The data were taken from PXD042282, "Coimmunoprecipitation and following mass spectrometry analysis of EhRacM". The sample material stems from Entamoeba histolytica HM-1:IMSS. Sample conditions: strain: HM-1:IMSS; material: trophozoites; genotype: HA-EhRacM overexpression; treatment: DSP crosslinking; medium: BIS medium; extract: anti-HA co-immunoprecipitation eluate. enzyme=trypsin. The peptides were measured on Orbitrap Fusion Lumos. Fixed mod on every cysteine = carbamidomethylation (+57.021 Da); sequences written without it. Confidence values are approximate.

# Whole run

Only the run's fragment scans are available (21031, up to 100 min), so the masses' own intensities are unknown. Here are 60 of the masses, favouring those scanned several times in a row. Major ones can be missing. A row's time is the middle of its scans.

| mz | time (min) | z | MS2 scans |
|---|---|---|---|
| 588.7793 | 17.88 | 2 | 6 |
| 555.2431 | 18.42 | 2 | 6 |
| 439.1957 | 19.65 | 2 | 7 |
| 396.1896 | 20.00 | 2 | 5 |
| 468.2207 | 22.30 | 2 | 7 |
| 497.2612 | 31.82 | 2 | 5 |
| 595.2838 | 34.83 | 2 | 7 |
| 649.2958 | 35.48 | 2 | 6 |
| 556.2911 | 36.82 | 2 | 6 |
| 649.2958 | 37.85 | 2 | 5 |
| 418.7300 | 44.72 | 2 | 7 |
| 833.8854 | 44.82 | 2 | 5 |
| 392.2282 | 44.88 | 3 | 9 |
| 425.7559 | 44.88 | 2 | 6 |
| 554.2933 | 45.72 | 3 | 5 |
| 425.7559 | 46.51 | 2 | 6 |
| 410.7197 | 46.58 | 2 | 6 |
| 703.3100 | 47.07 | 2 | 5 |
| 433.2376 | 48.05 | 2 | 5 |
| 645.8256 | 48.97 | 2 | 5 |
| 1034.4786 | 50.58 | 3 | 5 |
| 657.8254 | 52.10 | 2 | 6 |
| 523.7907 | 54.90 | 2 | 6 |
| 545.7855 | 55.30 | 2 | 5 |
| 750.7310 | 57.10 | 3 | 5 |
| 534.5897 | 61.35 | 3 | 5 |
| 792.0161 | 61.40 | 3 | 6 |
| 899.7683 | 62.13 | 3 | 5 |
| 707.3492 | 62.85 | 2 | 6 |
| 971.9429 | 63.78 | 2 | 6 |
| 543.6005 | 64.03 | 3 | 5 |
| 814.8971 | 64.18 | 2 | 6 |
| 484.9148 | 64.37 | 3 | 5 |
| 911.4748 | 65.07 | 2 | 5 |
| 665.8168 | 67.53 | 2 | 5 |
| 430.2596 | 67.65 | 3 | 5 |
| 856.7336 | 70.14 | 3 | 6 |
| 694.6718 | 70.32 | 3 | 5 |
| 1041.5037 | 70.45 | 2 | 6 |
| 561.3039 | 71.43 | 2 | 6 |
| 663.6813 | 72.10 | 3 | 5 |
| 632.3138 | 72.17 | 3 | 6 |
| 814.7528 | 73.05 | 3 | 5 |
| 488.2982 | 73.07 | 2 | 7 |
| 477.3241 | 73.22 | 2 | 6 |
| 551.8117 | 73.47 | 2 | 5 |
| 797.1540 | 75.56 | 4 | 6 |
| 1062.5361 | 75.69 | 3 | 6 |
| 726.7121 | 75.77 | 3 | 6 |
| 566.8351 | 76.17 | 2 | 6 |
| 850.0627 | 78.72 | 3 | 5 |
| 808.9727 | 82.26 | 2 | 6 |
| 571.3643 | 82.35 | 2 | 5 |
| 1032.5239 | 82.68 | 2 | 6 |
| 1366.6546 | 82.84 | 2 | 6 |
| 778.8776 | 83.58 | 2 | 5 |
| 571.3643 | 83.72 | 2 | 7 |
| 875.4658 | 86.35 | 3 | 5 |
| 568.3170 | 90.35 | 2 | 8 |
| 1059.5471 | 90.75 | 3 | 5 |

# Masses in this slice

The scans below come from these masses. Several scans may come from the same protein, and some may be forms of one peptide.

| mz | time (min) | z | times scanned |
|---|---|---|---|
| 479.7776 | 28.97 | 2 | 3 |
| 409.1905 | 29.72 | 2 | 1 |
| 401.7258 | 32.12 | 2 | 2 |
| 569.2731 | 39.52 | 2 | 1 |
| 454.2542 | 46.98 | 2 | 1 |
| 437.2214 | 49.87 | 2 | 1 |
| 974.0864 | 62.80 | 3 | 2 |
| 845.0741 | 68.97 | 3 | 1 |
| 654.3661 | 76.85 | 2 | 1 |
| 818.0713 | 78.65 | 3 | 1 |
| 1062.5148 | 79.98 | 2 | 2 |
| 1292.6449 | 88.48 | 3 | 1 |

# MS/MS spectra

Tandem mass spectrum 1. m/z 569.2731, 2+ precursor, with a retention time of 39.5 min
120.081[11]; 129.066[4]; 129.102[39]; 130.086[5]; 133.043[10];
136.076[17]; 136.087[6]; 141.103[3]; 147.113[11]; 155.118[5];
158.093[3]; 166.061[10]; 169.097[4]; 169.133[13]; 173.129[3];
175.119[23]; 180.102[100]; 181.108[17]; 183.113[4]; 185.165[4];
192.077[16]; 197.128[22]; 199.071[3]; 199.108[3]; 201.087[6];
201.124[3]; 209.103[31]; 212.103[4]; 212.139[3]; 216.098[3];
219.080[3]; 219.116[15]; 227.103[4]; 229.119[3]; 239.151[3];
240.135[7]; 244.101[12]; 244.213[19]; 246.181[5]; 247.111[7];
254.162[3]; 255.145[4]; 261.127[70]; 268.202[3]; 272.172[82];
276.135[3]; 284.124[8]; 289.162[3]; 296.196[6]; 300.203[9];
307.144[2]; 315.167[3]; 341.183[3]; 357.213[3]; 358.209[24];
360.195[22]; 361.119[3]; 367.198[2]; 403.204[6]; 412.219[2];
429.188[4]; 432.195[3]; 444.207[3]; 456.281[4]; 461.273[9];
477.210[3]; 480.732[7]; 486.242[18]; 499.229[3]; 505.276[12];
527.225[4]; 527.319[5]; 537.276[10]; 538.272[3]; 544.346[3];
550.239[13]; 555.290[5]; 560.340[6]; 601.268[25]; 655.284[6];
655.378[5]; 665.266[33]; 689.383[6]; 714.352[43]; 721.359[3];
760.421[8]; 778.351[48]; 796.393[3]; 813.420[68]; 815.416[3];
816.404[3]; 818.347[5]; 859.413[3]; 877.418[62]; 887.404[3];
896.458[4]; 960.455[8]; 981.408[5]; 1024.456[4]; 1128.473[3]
Shortlist:
1) LM(ox)VLDM(ox)NNR [99%]
From: non-specific serine/threonine protein kinase (EHI_095940, C4M3E9)
What each peak is:
y1-NH3: 158.093
y1: 175.119
b2-CH4SO: 197.128
b2: 261.127
y2: 289.162
b3-CH4SO: 296.196
b3: 360.195
y3: 403.204
y4-CH4SO: 486.242
precursor-CH4SO^2+: 537.276
y4: 550.239
y5-CH4SO: 601.268
y5: 665.266
y6-CH4SO: 714.352
y6: 778.351
y7-CH4SO: 813.420
y7-H2O: 859.413
y7: 877.418
y8-CH4SO: 960.455
y8: 1024.456

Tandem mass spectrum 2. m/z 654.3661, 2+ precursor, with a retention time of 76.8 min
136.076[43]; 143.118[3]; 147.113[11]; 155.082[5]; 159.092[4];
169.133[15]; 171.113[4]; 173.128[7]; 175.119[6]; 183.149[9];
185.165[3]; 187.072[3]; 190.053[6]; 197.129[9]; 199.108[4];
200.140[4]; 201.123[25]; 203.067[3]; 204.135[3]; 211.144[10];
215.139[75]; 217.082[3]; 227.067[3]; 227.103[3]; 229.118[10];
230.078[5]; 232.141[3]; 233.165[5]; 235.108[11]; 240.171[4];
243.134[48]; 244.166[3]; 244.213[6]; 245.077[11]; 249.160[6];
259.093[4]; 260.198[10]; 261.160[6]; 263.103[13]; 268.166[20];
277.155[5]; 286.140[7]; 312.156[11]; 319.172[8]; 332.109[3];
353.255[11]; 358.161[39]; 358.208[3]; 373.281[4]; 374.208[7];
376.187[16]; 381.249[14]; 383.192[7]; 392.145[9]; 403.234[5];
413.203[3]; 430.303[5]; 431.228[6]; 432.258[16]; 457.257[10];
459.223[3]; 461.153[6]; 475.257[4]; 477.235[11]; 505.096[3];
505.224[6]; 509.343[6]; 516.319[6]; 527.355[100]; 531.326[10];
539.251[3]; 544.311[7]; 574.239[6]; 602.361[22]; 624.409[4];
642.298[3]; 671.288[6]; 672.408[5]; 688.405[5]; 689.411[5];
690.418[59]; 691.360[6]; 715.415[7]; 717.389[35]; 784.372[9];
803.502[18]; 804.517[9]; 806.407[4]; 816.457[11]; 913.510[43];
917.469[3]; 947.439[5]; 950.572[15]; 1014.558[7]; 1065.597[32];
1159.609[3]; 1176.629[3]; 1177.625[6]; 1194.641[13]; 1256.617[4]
Shortlist:
1) IEDFIYPGLLK [99%]
From: non-specific serine/threonine protein kinase (EHI_095940, C4M3E9)
What each peak is:
Imm-Y: 136.076
GL-CO internal: 143.118
y1: 147.113
PG internal: 155.082
GL internal: 171.113
a2: 215.139
ED-CO internal: 217.082
ED-H2O internal: 227.067
FI-CO internal: 233.165
DF-CO internal: 235.108
b2: 243.134
ED internal: 245.077
IY-CO internal: 249.160
y2: 260.198
FI internal: 261.160
DF internal: 263.103
PGL internal: 268.166
IY internal: 277.155
b3: 358.161
y3: 373.281
IYP internal: 374.208
DFI internal: 376.187
PGLL internal: 381.249
EDF internal: 392.145
y4: 430.303
IYPG internal: 431.228
y5: 527.355
DFIY internal: 539.251
y6: 690.418
y7: 803.502
y8: 950.572
y9: 1065.597
y10-H2O: 1176.629
y10-NH3: 1177.625
y10: 1194.641
Likely interfering peptide: ISDEEPLYTPVDAVLSGR (3+), giving y1 175.119, b2 201.123, y2 232.141, y3 319.172, y4 432.258, y5 531.326, b5 574.239, y6 602.361, b6 671.288, y7 717.389, b7 784.372, y8 816.457, y9 913.510, b8 947.439, y10 1014.558

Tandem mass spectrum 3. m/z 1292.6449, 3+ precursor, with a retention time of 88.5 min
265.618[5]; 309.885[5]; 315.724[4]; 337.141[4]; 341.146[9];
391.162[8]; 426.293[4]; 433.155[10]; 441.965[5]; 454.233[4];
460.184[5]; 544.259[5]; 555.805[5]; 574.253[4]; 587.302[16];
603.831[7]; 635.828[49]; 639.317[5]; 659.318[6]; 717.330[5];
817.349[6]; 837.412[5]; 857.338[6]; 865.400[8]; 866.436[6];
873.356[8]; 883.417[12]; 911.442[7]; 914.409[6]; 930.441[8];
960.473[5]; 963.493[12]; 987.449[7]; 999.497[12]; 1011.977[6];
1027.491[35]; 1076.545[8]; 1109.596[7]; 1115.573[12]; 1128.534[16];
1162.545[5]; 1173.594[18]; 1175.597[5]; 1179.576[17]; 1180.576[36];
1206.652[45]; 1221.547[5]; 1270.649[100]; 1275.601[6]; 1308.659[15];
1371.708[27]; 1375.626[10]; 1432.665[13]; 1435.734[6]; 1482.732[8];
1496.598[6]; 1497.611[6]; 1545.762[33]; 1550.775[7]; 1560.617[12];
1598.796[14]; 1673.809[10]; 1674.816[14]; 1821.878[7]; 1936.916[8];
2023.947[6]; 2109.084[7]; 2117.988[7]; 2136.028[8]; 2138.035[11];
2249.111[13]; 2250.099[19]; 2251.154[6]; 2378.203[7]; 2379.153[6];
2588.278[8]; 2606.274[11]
Shortlist:
1) STDELLSHPFFTGIQFDSLLQQTPPPFEAGM(ox)AIPK [90%]
From: non-specific serine/threonine protein kinase (EHI_095940, C4M3E9)
What each peak is:
QFD internal: 391.162
b4: 433.155
y11^2+: 587.302
y12-CH4SO^2+: 603.831
y12^2+: 635.828
PPPFEA internal: 639.317
b6: 659.318
b15^2+: 837.412
b8-H2O: 865.400
b8: 883.417
b18^2+: 1011.977
y10: 1076.545
y11-CH4SO: 1109.596
y11: 1173.594
b21-NH3^2+: 1180.576
y12-CH4SO: 1206.652
y12: 1270.649
y13: 1371.708
b13: 1432.665
y14-NH3: 1482.732
b14: 1545.762
b15: 1673.809
b15 iso1: 1674.816
b19: 2136.028
b20: 2249.111
b20 iso1: 2250.099
b23-H2O: 2588.278
b23: 2606.274

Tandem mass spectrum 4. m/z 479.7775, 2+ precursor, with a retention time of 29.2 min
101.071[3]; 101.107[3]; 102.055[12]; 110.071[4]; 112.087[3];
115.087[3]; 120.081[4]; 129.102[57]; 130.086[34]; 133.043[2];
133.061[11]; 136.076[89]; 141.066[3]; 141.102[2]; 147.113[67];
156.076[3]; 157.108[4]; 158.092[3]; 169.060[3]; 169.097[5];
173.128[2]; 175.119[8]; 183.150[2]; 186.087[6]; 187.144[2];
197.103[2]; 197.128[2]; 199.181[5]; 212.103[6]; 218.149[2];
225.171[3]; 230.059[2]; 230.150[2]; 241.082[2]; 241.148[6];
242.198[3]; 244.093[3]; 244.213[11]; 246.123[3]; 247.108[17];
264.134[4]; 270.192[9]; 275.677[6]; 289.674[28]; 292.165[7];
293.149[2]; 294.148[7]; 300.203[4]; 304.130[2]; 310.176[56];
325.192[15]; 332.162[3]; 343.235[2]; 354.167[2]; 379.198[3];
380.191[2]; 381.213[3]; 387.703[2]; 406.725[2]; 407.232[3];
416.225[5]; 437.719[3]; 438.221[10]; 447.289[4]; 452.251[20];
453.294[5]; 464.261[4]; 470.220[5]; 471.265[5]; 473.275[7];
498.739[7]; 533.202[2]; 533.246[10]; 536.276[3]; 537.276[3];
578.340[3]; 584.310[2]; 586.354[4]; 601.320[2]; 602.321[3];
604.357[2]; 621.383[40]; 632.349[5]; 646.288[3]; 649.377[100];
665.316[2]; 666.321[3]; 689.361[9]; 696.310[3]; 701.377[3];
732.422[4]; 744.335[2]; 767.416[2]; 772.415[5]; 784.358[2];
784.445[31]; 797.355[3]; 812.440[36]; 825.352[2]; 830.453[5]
Shortlist:
1) RIPNPAYK [99%]
From: Calreticulin (CRT, P83003)
What each peak is:
Imm-K: 101.107
Imm-R-NH3: 112.087
y1-H2O: 129.102
y1-NH3: 130.086
Imm-Y: 136.076
PA-CO internal: 141.102
y1: 147.113
PA internal: 169.097
PN internal: 212.103
b4^2+: 241.148
a2: 242.198
b2: 270.192
b5^2+: 289.674
y2-H2O: 292.165
y2-NH3: 293.149
y2: 310.176
b6^2+: 325.192
PAY internal: 332.162
PNPA internal: 380.191
y3: 381.213
b7^2+: 406.725
b4-NH3: 464.261
precursor-NH3^2+: 471.265
b5: 578.340
a6: 621.383
b6-NH3: 632.349
b6: 649.377
y6: 689.361
a7: 784.445
b7: 812.440

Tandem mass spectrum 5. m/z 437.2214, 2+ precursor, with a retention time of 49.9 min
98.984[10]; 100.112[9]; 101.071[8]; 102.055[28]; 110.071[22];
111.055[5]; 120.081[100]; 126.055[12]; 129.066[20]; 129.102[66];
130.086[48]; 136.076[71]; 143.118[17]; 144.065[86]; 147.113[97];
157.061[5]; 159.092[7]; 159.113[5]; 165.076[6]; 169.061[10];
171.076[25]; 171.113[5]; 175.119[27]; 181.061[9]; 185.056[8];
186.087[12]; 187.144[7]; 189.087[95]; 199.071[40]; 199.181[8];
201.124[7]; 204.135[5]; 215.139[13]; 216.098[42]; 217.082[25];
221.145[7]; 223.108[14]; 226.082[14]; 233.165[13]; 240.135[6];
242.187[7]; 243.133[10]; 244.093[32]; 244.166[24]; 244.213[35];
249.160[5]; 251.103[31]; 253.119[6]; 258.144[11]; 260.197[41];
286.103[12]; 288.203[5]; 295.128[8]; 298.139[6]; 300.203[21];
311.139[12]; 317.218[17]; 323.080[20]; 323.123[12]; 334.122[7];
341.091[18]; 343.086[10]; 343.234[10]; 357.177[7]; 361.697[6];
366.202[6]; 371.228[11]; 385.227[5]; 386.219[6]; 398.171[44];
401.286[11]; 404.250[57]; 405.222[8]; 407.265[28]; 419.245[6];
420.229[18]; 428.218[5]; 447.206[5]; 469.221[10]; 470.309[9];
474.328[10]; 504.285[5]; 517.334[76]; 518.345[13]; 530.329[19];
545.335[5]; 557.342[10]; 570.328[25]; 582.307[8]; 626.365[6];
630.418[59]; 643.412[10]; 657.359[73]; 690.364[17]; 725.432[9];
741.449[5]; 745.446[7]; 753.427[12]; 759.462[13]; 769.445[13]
Shortlist:
1) DTSYFIK [99%]
From: non-specific serine/threonine protein kinase (EHI_095940, C4M3E9)
What each peak is:
Imm-F: 120.081
y1-H2O: 129.102
y1-NH3: 130.086
Imm-Y: 136.076
y1: 147.113
a2: 189.087
b2-H2O: 199.071
b2: 217.082
y2-H2O: 242.187
y2: 260.197
b3-H2O: 286.103
SYF internal: 398.171
y3: 407.265
precursor-H2O^2+: 428.218
y4: 570.328
y5: 657.359
Likely interfering peptide: NELLSGIK (2+), giving b2 244.093, y3 317.218, b3 357.177, y4 404.250, y5 517.334, y6 630.418, y7 759.462

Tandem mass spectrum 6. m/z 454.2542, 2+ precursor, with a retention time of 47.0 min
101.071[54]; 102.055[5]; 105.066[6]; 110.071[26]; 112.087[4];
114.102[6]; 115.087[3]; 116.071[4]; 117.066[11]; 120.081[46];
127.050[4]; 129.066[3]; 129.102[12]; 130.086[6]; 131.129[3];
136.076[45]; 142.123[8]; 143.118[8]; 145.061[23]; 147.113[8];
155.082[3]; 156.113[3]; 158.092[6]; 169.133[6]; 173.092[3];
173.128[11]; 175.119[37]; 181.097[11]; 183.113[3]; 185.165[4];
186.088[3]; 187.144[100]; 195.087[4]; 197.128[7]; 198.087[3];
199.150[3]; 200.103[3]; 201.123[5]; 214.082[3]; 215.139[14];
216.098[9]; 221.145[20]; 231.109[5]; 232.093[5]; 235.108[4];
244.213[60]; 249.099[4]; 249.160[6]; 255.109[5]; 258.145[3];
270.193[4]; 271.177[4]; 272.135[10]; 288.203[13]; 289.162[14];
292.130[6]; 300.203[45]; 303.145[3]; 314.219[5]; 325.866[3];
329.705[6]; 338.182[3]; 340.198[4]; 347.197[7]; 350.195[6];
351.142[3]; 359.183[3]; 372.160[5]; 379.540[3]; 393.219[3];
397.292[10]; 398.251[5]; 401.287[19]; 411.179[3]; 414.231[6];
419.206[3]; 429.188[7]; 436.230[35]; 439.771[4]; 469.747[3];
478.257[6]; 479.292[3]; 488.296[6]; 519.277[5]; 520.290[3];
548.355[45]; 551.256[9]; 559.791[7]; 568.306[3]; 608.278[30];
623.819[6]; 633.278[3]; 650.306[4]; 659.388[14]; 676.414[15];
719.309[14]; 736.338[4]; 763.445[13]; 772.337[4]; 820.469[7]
Shortlist:
1) SGSQFIIR [99%]
From: non-specific serine/threonine protein kinase (EHI_095940, C4M3E9)
What each peak is:
Imm-Q: 101.071
Imm-R-NH3: 112.087
a2: 117.066
Imm-F: 120.081
b2-H2O: 127.050
b2: 145.061
y1-NH3: 158.092
y1: 175.119
b3-H2O: 214.082
b3: 232.093
y2-H2O: 270.193
y2-NH3: 271.177
y2: 288.203
y3: 401.287
y4: 548.355
y5-NH3: 659.388
y5: 676.414
y6: 763.445
y7: 820.469

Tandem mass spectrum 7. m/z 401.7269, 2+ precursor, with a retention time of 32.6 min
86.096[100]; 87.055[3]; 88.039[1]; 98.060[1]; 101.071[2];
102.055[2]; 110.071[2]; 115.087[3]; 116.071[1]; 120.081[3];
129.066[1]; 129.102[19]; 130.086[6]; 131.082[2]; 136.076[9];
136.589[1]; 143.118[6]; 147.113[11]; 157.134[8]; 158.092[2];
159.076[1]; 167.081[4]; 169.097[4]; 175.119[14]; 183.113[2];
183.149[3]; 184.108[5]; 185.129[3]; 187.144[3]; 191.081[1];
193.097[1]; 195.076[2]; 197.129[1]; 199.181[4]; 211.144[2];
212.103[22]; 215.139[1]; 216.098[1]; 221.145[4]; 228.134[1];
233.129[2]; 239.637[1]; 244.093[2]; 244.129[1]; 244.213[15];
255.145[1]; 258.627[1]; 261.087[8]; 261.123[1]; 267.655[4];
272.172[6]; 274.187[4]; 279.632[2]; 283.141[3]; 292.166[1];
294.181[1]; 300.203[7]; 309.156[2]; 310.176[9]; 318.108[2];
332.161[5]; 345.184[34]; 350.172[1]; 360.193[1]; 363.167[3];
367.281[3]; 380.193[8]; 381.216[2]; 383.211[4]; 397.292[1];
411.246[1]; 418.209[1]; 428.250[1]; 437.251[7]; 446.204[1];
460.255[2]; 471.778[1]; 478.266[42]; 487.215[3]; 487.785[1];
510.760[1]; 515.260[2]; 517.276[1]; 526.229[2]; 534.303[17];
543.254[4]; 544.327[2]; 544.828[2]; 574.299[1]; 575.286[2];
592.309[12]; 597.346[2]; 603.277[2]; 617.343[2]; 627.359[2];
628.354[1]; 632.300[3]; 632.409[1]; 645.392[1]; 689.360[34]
Relative to scan 4, the neutral mass is about 156.10 Da lighter. The peaks in common include scan 4's y1, y2, y3 and y6.
Shortlist:
1) IPNPAYK [99%]
From: Calreticulin (CRT, P83003)
What each peak is:
Imm-L/I: 86.096
Imm-N: 87.055
y1-H2O: 129.102
y1-NH3: 130.086
Imm-Y: 136.076
y1: 147.113
PA internal: 169.097
a2: 183.149
PN-CO internal: 184.108
b2: 211.144
PN internal: 212.103
y4^2+: 239.637
NPA internal: 283.141
y2-H2O: 292.166
PNP internal: 309.156
y2: 310.176
PAY internal: 332.161
y6^2+: 345.184
PNPA internal: 380.193
y3: 381.216
NPAY internal: 446.204
y4-H2O: 460.255
y4: 478.266
PNPAY internal: 543.254
y5-NH3: 575.286
y5: 592.309
y6: 689.360

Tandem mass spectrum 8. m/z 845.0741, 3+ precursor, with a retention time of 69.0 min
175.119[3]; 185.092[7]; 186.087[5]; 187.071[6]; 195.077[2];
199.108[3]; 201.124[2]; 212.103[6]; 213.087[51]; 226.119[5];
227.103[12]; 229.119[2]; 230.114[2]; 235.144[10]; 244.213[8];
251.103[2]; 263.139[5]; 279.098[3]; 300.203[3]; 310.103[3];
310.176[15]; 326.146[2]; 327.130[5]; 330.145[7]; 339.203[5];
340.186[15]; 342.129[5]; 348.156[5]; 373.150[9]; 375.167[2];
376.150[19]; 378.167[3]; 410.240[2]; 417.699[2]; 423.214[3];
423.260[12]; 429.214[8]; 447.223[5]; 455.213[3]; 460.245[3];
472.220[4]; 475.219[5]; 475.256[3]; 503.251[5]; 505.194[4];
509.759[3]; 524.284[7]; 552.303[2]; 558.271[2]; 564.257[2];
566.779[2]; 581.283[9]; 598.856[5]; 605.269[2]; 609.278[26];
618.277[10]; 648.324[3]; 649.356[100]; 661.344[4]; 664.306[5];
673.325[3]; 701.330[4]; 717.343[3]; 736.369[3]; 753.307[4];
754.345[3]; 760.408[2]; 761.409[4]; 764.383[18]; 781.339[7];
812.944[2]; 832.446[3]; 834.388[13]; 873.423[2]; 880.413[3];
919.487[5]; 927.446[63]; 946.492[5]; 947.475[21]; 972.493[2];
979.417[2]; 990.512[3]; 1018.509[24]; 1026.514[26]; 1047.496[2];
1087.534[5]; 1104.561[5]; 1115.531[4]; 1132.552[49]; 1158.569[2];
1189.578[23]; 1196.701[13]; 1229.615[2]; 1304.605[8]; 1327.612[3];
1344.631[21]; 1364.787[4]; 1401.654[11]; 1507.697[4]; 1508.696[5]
Shortlist:
1) GEWVHPQIANPDYVYDPELYK [99%]
From: Calreticulin (CRT, P83003)
What each peak is:
PD-CO internal: 185.092
AN internal: 186.087
b2: 187.071
PE-CO internal: 199.108
NP internal: 212.103
PD internal: 213.087
PQ internal: 226.119
PE internal: 227.103
YV-CO internal: 235.144
DY-CO internal: 251.103
YV internal: 263.139
DY internal: 279.098
y2: 310.176
NPD internal: 327.130
PQI internal: 339.203
PEL internal: 340.186
DPE internal: 342.129
b3: 373.150
PDY internal: 376.150
DYV internal: 378.167
PQIA internal: 410.240
b7^2+: 417.699
WVH internal: 423.214
y3: 423.260
DPEL internal: 455.213
b4: 472.220
PDYV internal: 475.219
PELY internal: 503.251
YDPE internal: 505.194
b9^2+: 509.759
PQIAN internal: 524.284
y4: 552.303
b10-NH3^2+: 558.271
b10^2+: 566.779
a5: 581.283
b5: 609.278
y5: 649.356
b12-NH3^2+: 664.306
y11^2+: 701.330
PDYVYD internal: 753.307
b13^2+: 754.345
y6: 764.383
b7: 834.388
y7: 927.446
b8: 947.475
a9: 990.512
b9: 1018.509
y8: 1026.514
a10: 1104.561
b10-NH3: 1115.531
b10: 1132.552
y9: 1189.578
b11: 1229.615
y10: 1304.605
b12-NH3: 1327.612
b12: 1344.631
y11: 1401.654
b13: 1507.697
b13 iso1: 1508.696

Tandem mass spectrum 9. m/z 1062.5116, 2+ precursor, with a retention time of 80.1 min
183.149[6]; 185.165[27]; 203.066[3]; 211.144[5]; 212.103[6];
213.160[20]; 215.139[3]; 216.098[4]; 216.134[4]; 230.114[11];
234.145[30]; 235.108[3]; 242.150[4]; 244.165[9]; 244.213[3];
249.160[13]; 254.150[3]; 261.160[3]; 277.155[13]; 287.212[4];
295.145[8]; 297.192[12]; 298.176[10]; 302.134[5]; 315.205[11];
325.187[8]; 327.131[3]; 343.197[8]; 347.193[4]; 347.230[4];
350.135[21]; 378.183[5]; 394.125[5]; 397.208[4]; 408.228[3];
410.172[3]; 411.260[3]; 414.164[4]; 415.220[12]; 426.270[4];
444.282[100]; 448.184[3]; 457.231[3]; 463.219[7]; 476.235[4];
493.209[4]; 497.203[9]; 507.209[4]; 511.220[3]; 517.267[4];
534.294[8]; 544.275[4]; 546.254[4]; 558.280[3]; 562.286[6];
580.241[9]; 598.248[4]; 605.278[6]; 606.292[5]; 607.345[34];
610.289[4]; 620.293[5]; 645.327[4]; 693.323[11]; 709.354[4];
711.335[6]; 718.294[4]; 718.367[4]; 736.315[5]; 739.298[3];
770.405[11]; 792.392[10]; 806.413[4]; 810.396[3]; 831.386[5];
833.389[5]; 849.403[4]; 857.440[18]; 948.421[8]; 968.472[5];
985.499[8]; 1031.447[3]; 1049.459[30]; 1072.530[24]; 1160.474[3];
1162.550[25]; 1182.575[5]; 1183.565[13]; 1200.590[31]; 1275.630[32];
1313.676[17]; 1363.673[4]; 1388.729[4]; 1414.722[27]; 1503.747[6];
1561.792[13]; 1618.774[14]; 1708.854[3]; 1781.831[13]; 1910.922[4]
Shortlist:
1) AGTIYDDILITDDIEEAEK [99%]
From: Calreticulin (CRT, P83003)
What each peak is:
b3-H2O: 212.103
b3: 230.114
a4: 315.205
b4-H2O: 325.187
b4: 343.197
y3: 347.193
YDD internal: 394.125
DDIL internal: 457.231
y4: 476.235
IYDD internal: 507.209
y5: 605.278
y6: 718.367
b7: 736.315
b8-H2O: 831.386
y7: 833.389
b8: 849.403
y8: 948.421
y9-H2O: 1031.447
y9: 1049.459
y10: 1162.550
y11: 1275.630
y12: 1388.729
y13: 1503.747
y14: 1618.774
y15: 1781.831
Likely interfering peptide: LVSDFFTIQSQSYYPLSK (2+), giving b2 213.160, y2 234.145, y3 347.230, b4 415.220, y4 444.282, b5 562.286, y5 607.345, b6 709.354, y6 770.405, y7 857.440, y8 985.499, y9 1072.530, y10 1200.590, y11 1313.676, y12 1414.722, y13 1561.792, y14 1708.854, y16 1910.922

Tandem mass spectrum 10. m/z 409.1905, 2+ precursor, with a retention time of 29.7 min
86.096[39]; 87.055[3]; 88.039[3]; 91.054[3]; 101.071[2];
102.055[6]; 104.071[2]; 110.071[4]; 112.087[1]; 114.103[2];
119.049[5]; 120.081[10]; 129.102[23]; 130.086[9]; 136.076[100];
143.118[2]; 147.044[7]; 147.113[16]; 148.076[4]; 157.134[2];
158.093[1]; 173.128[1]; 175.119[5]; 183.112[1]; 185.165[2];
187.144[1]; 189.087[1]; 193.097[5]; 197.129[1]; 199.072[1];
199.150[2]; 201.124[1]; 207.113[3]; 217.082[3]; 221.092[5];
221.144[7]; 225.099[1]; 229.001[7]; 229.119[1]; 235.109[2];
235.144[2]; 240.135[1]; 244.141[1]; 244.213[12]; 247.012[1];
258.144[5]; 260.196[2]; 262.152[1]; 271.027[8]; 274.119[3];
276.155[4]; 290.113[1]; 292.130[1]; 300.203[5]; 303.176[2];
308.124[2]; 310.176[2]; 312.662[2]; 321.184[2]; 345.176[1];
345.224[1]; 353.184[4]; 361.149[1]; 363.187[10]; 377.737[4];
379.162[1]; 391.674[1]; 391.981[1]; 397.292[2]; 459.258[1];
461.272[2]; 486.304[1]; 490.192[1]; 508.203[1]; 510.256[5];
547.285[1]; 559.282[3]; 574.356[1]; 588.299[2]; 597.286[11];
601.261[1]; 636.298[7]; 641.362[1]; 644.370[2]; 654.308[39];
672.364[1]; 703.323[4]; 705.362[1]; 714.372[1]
Shortlist:
1) YGSFSEK [99%]
From: non-specific serine/threonine protein kinase (EHI_095940, C4M3E9)
What each peak is:
Imm-E: 102.055
Imm-F: 120.081
y1-H2O: 129.102
y1-NH3: 130.086
Imm-Y: 136.076
y1: 147.113
SE-CO internal: 189.087
a2: 193.097
SE-H2O internal: 199.072
SF-CO internal: 207.113
SE internal: 217.082
b2: 221.092
SF internal: 235.109
y2-H2O: 258.144
GSF-H2O internal: 274.119
y2: 276.155
b3-H2O: 290.113
GSF internal: 292.130
b3: 308.124
y3-H2O: 345.176
y3: 363.187
GSFS internal: 379.162
y4: 510.256
y5: 597.286
y6-H2O: 636.298
y6: 654.308

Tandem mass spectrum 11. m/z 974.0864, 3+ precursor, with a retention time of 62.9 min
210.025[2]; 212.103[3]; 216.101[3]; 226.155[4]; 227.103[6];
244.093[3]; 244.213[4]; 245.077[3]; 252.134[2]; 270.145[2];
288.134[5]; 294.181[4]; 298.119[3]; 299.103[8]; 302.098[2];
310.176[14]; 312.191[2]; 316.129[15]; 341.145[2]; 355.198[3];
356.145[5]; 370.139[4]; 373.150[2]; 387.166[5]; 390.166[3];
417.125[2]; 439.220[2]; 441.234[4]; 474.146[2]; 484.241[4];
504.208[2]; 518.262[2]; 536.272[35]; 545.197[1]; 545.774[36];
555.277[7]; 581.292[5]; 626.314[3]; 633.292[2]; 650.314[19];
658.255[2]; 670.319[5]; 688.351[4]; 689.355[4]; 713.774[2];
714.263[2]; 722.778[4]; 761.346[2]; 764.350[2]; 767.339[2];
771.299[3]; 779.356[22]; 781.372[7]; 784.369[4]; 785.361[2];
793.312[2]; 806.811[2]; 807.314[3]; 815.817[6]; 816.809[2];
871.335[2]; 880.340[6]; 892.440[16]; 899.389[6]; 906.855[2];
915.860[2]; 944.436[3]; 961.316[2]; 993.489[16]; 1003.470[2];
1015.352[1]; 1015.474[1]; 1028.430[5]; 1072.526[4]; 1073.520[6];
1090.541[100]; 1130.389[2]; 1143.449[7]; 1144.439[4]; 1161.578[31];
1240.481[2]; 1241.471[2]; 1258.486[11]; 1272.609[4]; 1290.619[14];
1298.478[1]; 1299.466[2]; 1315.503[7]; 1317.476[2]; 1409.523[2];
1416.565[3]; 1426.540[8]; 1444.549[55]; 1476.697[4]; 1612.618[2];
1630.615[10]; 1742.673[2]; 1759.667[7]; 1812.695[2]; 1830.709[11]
Shortlist:
1) KPEEWNDEDDGEWEAPTIENPEYK [99%]
From: Calreticulin (CRT, P83003)
What each peak is:
NP internal: 212.103
b2: 226.155
PE internal: 227.103
EN internal: 244.093
DE internal: 245.077
APT-H2O internal: 252.134
APT internal: 270.145
EW-CO internal: 288.134
PTI-H2O internal: 294.181
EW-H2O internal: 298.119
DGE internal: 302.098
y2: 310.176
PTI internal: 312.191
EW internal: 316.129
ENP internal: 341.145
b3: 355.198
PEE internal: 356.145
GEW internal: 373.150
WEA internal: 387.166
PEY internal: 390.166
EDDG internal: 417.125
y3: 439.220
PTIE internal: 441.234
NDED internal: 474.146
b4: 484.241
NPEY internal: 504.208
y4-H2O: 518.262
y4: 536.272
EWND internal: 545.197
y9^2+: 545.774
PTIEN internal: 555.277
y10^2+: 581.292
y5-NH3: 633.292
y5: 650.314
b11^2+: 658.255
b5: 670.319
b12-H2O^2+: 713.774
b12-NH3^2+: 714.263
b12^2+: 722.778
y6-H2O: 761.346
b6-NH3: 767.339
PEEWND internal: 771.299
y6: 779.356
b6: 784.369
b13-H2O^2+: 806.811
b13-H2O^2+ iso1: 807.314
b13^2+: 815.817
b14-H2O^2+: 871.335
b14^2+: 880.340
y7: 892.440
b7: 899.389
b15-H2O^2+: 906.855
b15^2+: 915.860
y8: 993.489
b8: 1028.430
y9-H2O: 1072.526
y9-NH3: 1073.520
y9: 1090.541
b9: 1143.449
y10: 1161.578
b10-H2O: 1240.481
b10: 1258.486
y11-H2O: 1272.609
y11: 1290.619
b11-NH3: 1298.478
b11: 1315.503
b12-H2O: 1426.540
b12: 1444.549
y12: 1476.697
b13-H2O: 1612.618
b13: 1630.615
b14: 1759.667
b15-H2O: 1812.695
b15: 1830.709

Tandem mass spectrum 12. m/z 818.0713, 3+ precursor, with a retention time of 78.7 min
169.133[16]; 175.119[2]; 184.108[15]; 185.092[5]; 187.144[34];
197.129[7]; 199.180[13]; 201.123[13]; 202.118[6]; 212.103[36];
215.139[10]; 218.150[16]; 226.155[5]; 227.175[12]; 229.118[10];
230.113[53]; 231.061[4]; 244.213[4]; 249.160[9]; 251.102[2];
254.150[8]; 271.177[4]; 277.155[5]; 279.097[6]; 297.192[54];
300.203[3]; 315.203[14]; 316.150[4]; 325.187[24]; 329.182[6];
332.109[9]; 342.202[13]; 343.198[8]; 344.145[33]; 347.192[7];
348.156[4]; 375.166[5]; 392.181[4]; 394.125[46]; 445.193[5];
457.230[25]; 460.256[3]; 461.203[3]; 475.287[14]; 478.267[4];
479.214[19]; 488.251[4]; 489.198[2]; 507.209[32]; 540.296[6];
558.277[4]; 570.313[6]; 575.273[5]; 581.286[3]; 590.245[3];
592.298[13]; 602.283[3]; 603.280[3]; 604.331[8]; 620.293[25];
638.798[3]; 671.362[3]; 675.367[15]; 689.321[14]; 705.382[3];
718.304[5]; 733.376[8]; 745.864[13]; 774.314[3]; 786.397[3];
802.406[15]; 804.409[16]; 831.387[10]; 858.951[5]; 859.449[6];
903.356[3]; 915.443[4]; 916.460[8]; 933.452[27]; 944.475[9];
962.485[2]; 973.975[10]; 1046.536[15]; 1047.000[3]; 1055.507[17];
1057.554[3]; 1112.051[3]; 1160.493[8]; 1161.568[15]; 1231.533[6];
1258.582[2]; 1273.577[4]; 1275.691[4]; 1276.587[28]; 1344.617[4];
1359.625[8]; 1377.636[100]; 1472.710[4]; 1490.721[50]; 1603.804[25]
Compared with scan 9, this peptide measures about 328.18 Da heavier. The peaks in common include that scan's b3 and b4. Moved by the same mass: scan 9's y3 to 675.367 (y6 here), y4 to 804.409 (y7 here), y5 to 933.452 (y8 here), y6 to 1046.536 (y9 here), y7 to 1161.568 (y10 here).
Shortlist:
1) AGTIYDDILITDDIEEAEKEAK [99%]
From: Calreticulin (CRT, P83003)
What each peak is:
TI-CO internal: 187.144
TI-H2O internal: 197.129
IL-CO internal: 199.180
y2-NH3: 201.123
a3: 202.118
b3-H2O: 212.103
TI internal: 215.139
y2: 218.150
IL internal: 227.175
DI internal: 229.118
b3: 230.113
DD internal: 231.061
IY-CO internal: 249.160
YD-CO internal: 251.102
IY internal: 277.155
YD internal: 279.097
a4: 315.203
b4-H2O: 325.187
y3-H2O: 329.182
TDD internal: 332.109
DIL internal: 342.202
b4: 343.198
DDI internal: 344.145
y3: 347.192
IYD internal: 392.181
YDD internal: 394.125
ITDD internal: 445.193
DDIL internal: 457.230
y4: 475.287
b5-H2O: 488.251
IYDD internal: 507.209
y10^2+: 581.286
b6-H2O: 603.280
y5: 604.331
y11^2+: 638.798
y6: 675.367
y12^2+: 689.321
b7-H2O: 718.304
y13^2+: 745.864
y7-H2O: 786.397
y14^2+: 802.406
y7: 804.409
b8-H2O: 831.387
y15^2+: 858.951
y15^2+ iso1: 859.449
y8-H2O: 915.443
y16^2+: 916.460
y8: 933.452
b9-H2O: 944.475
b9: 962.485
y17^2+: 973.975
y9: 1046.536
y18-NH3^2+: 1047.000
y18^2+: 1055.507
b10-H2O: 1057.554
y19^2+: 1112.051
y10: 1161.568
y11-H2O: 1258.582
y11: 1276.587
y12-H2O: 1359.625
y12: 1377.636
y13-H2O: 1472.710
y13: 1490.721
y14: 1603.804

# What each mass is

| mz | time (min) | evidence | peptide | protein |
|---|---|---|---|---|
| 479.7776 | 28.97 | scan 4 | RIPNPAYK | CRT |
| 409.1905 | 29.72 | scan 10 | YGSFSEK | non-specific serine/threonine protein kinase (C4M3E9) |
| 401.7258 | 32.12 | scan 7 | IPNPAYK | CRT |
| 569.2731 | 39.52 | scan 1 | LM(ox)VLDM(ox)NNR | non-specific serine/threonine protein kinase (C4M3E9) |
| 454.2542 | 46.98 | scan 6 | SGSQFIIR | non-specific serine/threonine protein kinase (C4M3E9) |
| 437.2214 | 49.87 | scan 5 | DTSYFIK | non-specific serine/threonine protein kinase (C4M3E9) |
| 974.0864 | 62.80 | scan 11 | KPEEWNDEDDGEWEAPTIENPEYK | CRT |
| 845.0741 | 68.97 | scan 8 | GEWVHPQIANPDYVYDPELYK | CRT |
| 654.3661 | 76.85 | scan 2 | IEDFIYPGLLK | non-specific serine/threonine protein kinase (C4M3E9) |
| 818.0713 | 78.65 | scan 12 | AGTIYDDILITDDIEEAEKEAK | CRT |
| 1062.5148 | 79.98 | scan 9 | AGTIYDDILITDDIEEAEK | CRT |
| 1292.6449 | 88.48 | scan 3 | STDELLSHPFFTGIQFDSLLQQTPPPFEAGM(ox)AIPK | non-specific serine/threonine protein kinase (C4M3E9) |

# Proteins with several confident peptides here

- Scans 1, 2, 3, 5, 6 and 10: 6 peptides of non-specific serine/threonine protein kinase (EHI_095940, C4M3E9). These scans cover residues 100-106, 242-250, 255-300 and 351-365 of its 395 residues.
- Scans 4, 7, 8, 9, 11 and 12: 6 peptides of Calreticulin (CRT, P83003). These scans cover residues 242-265, 272-300 and 316-337 of its 389 residues.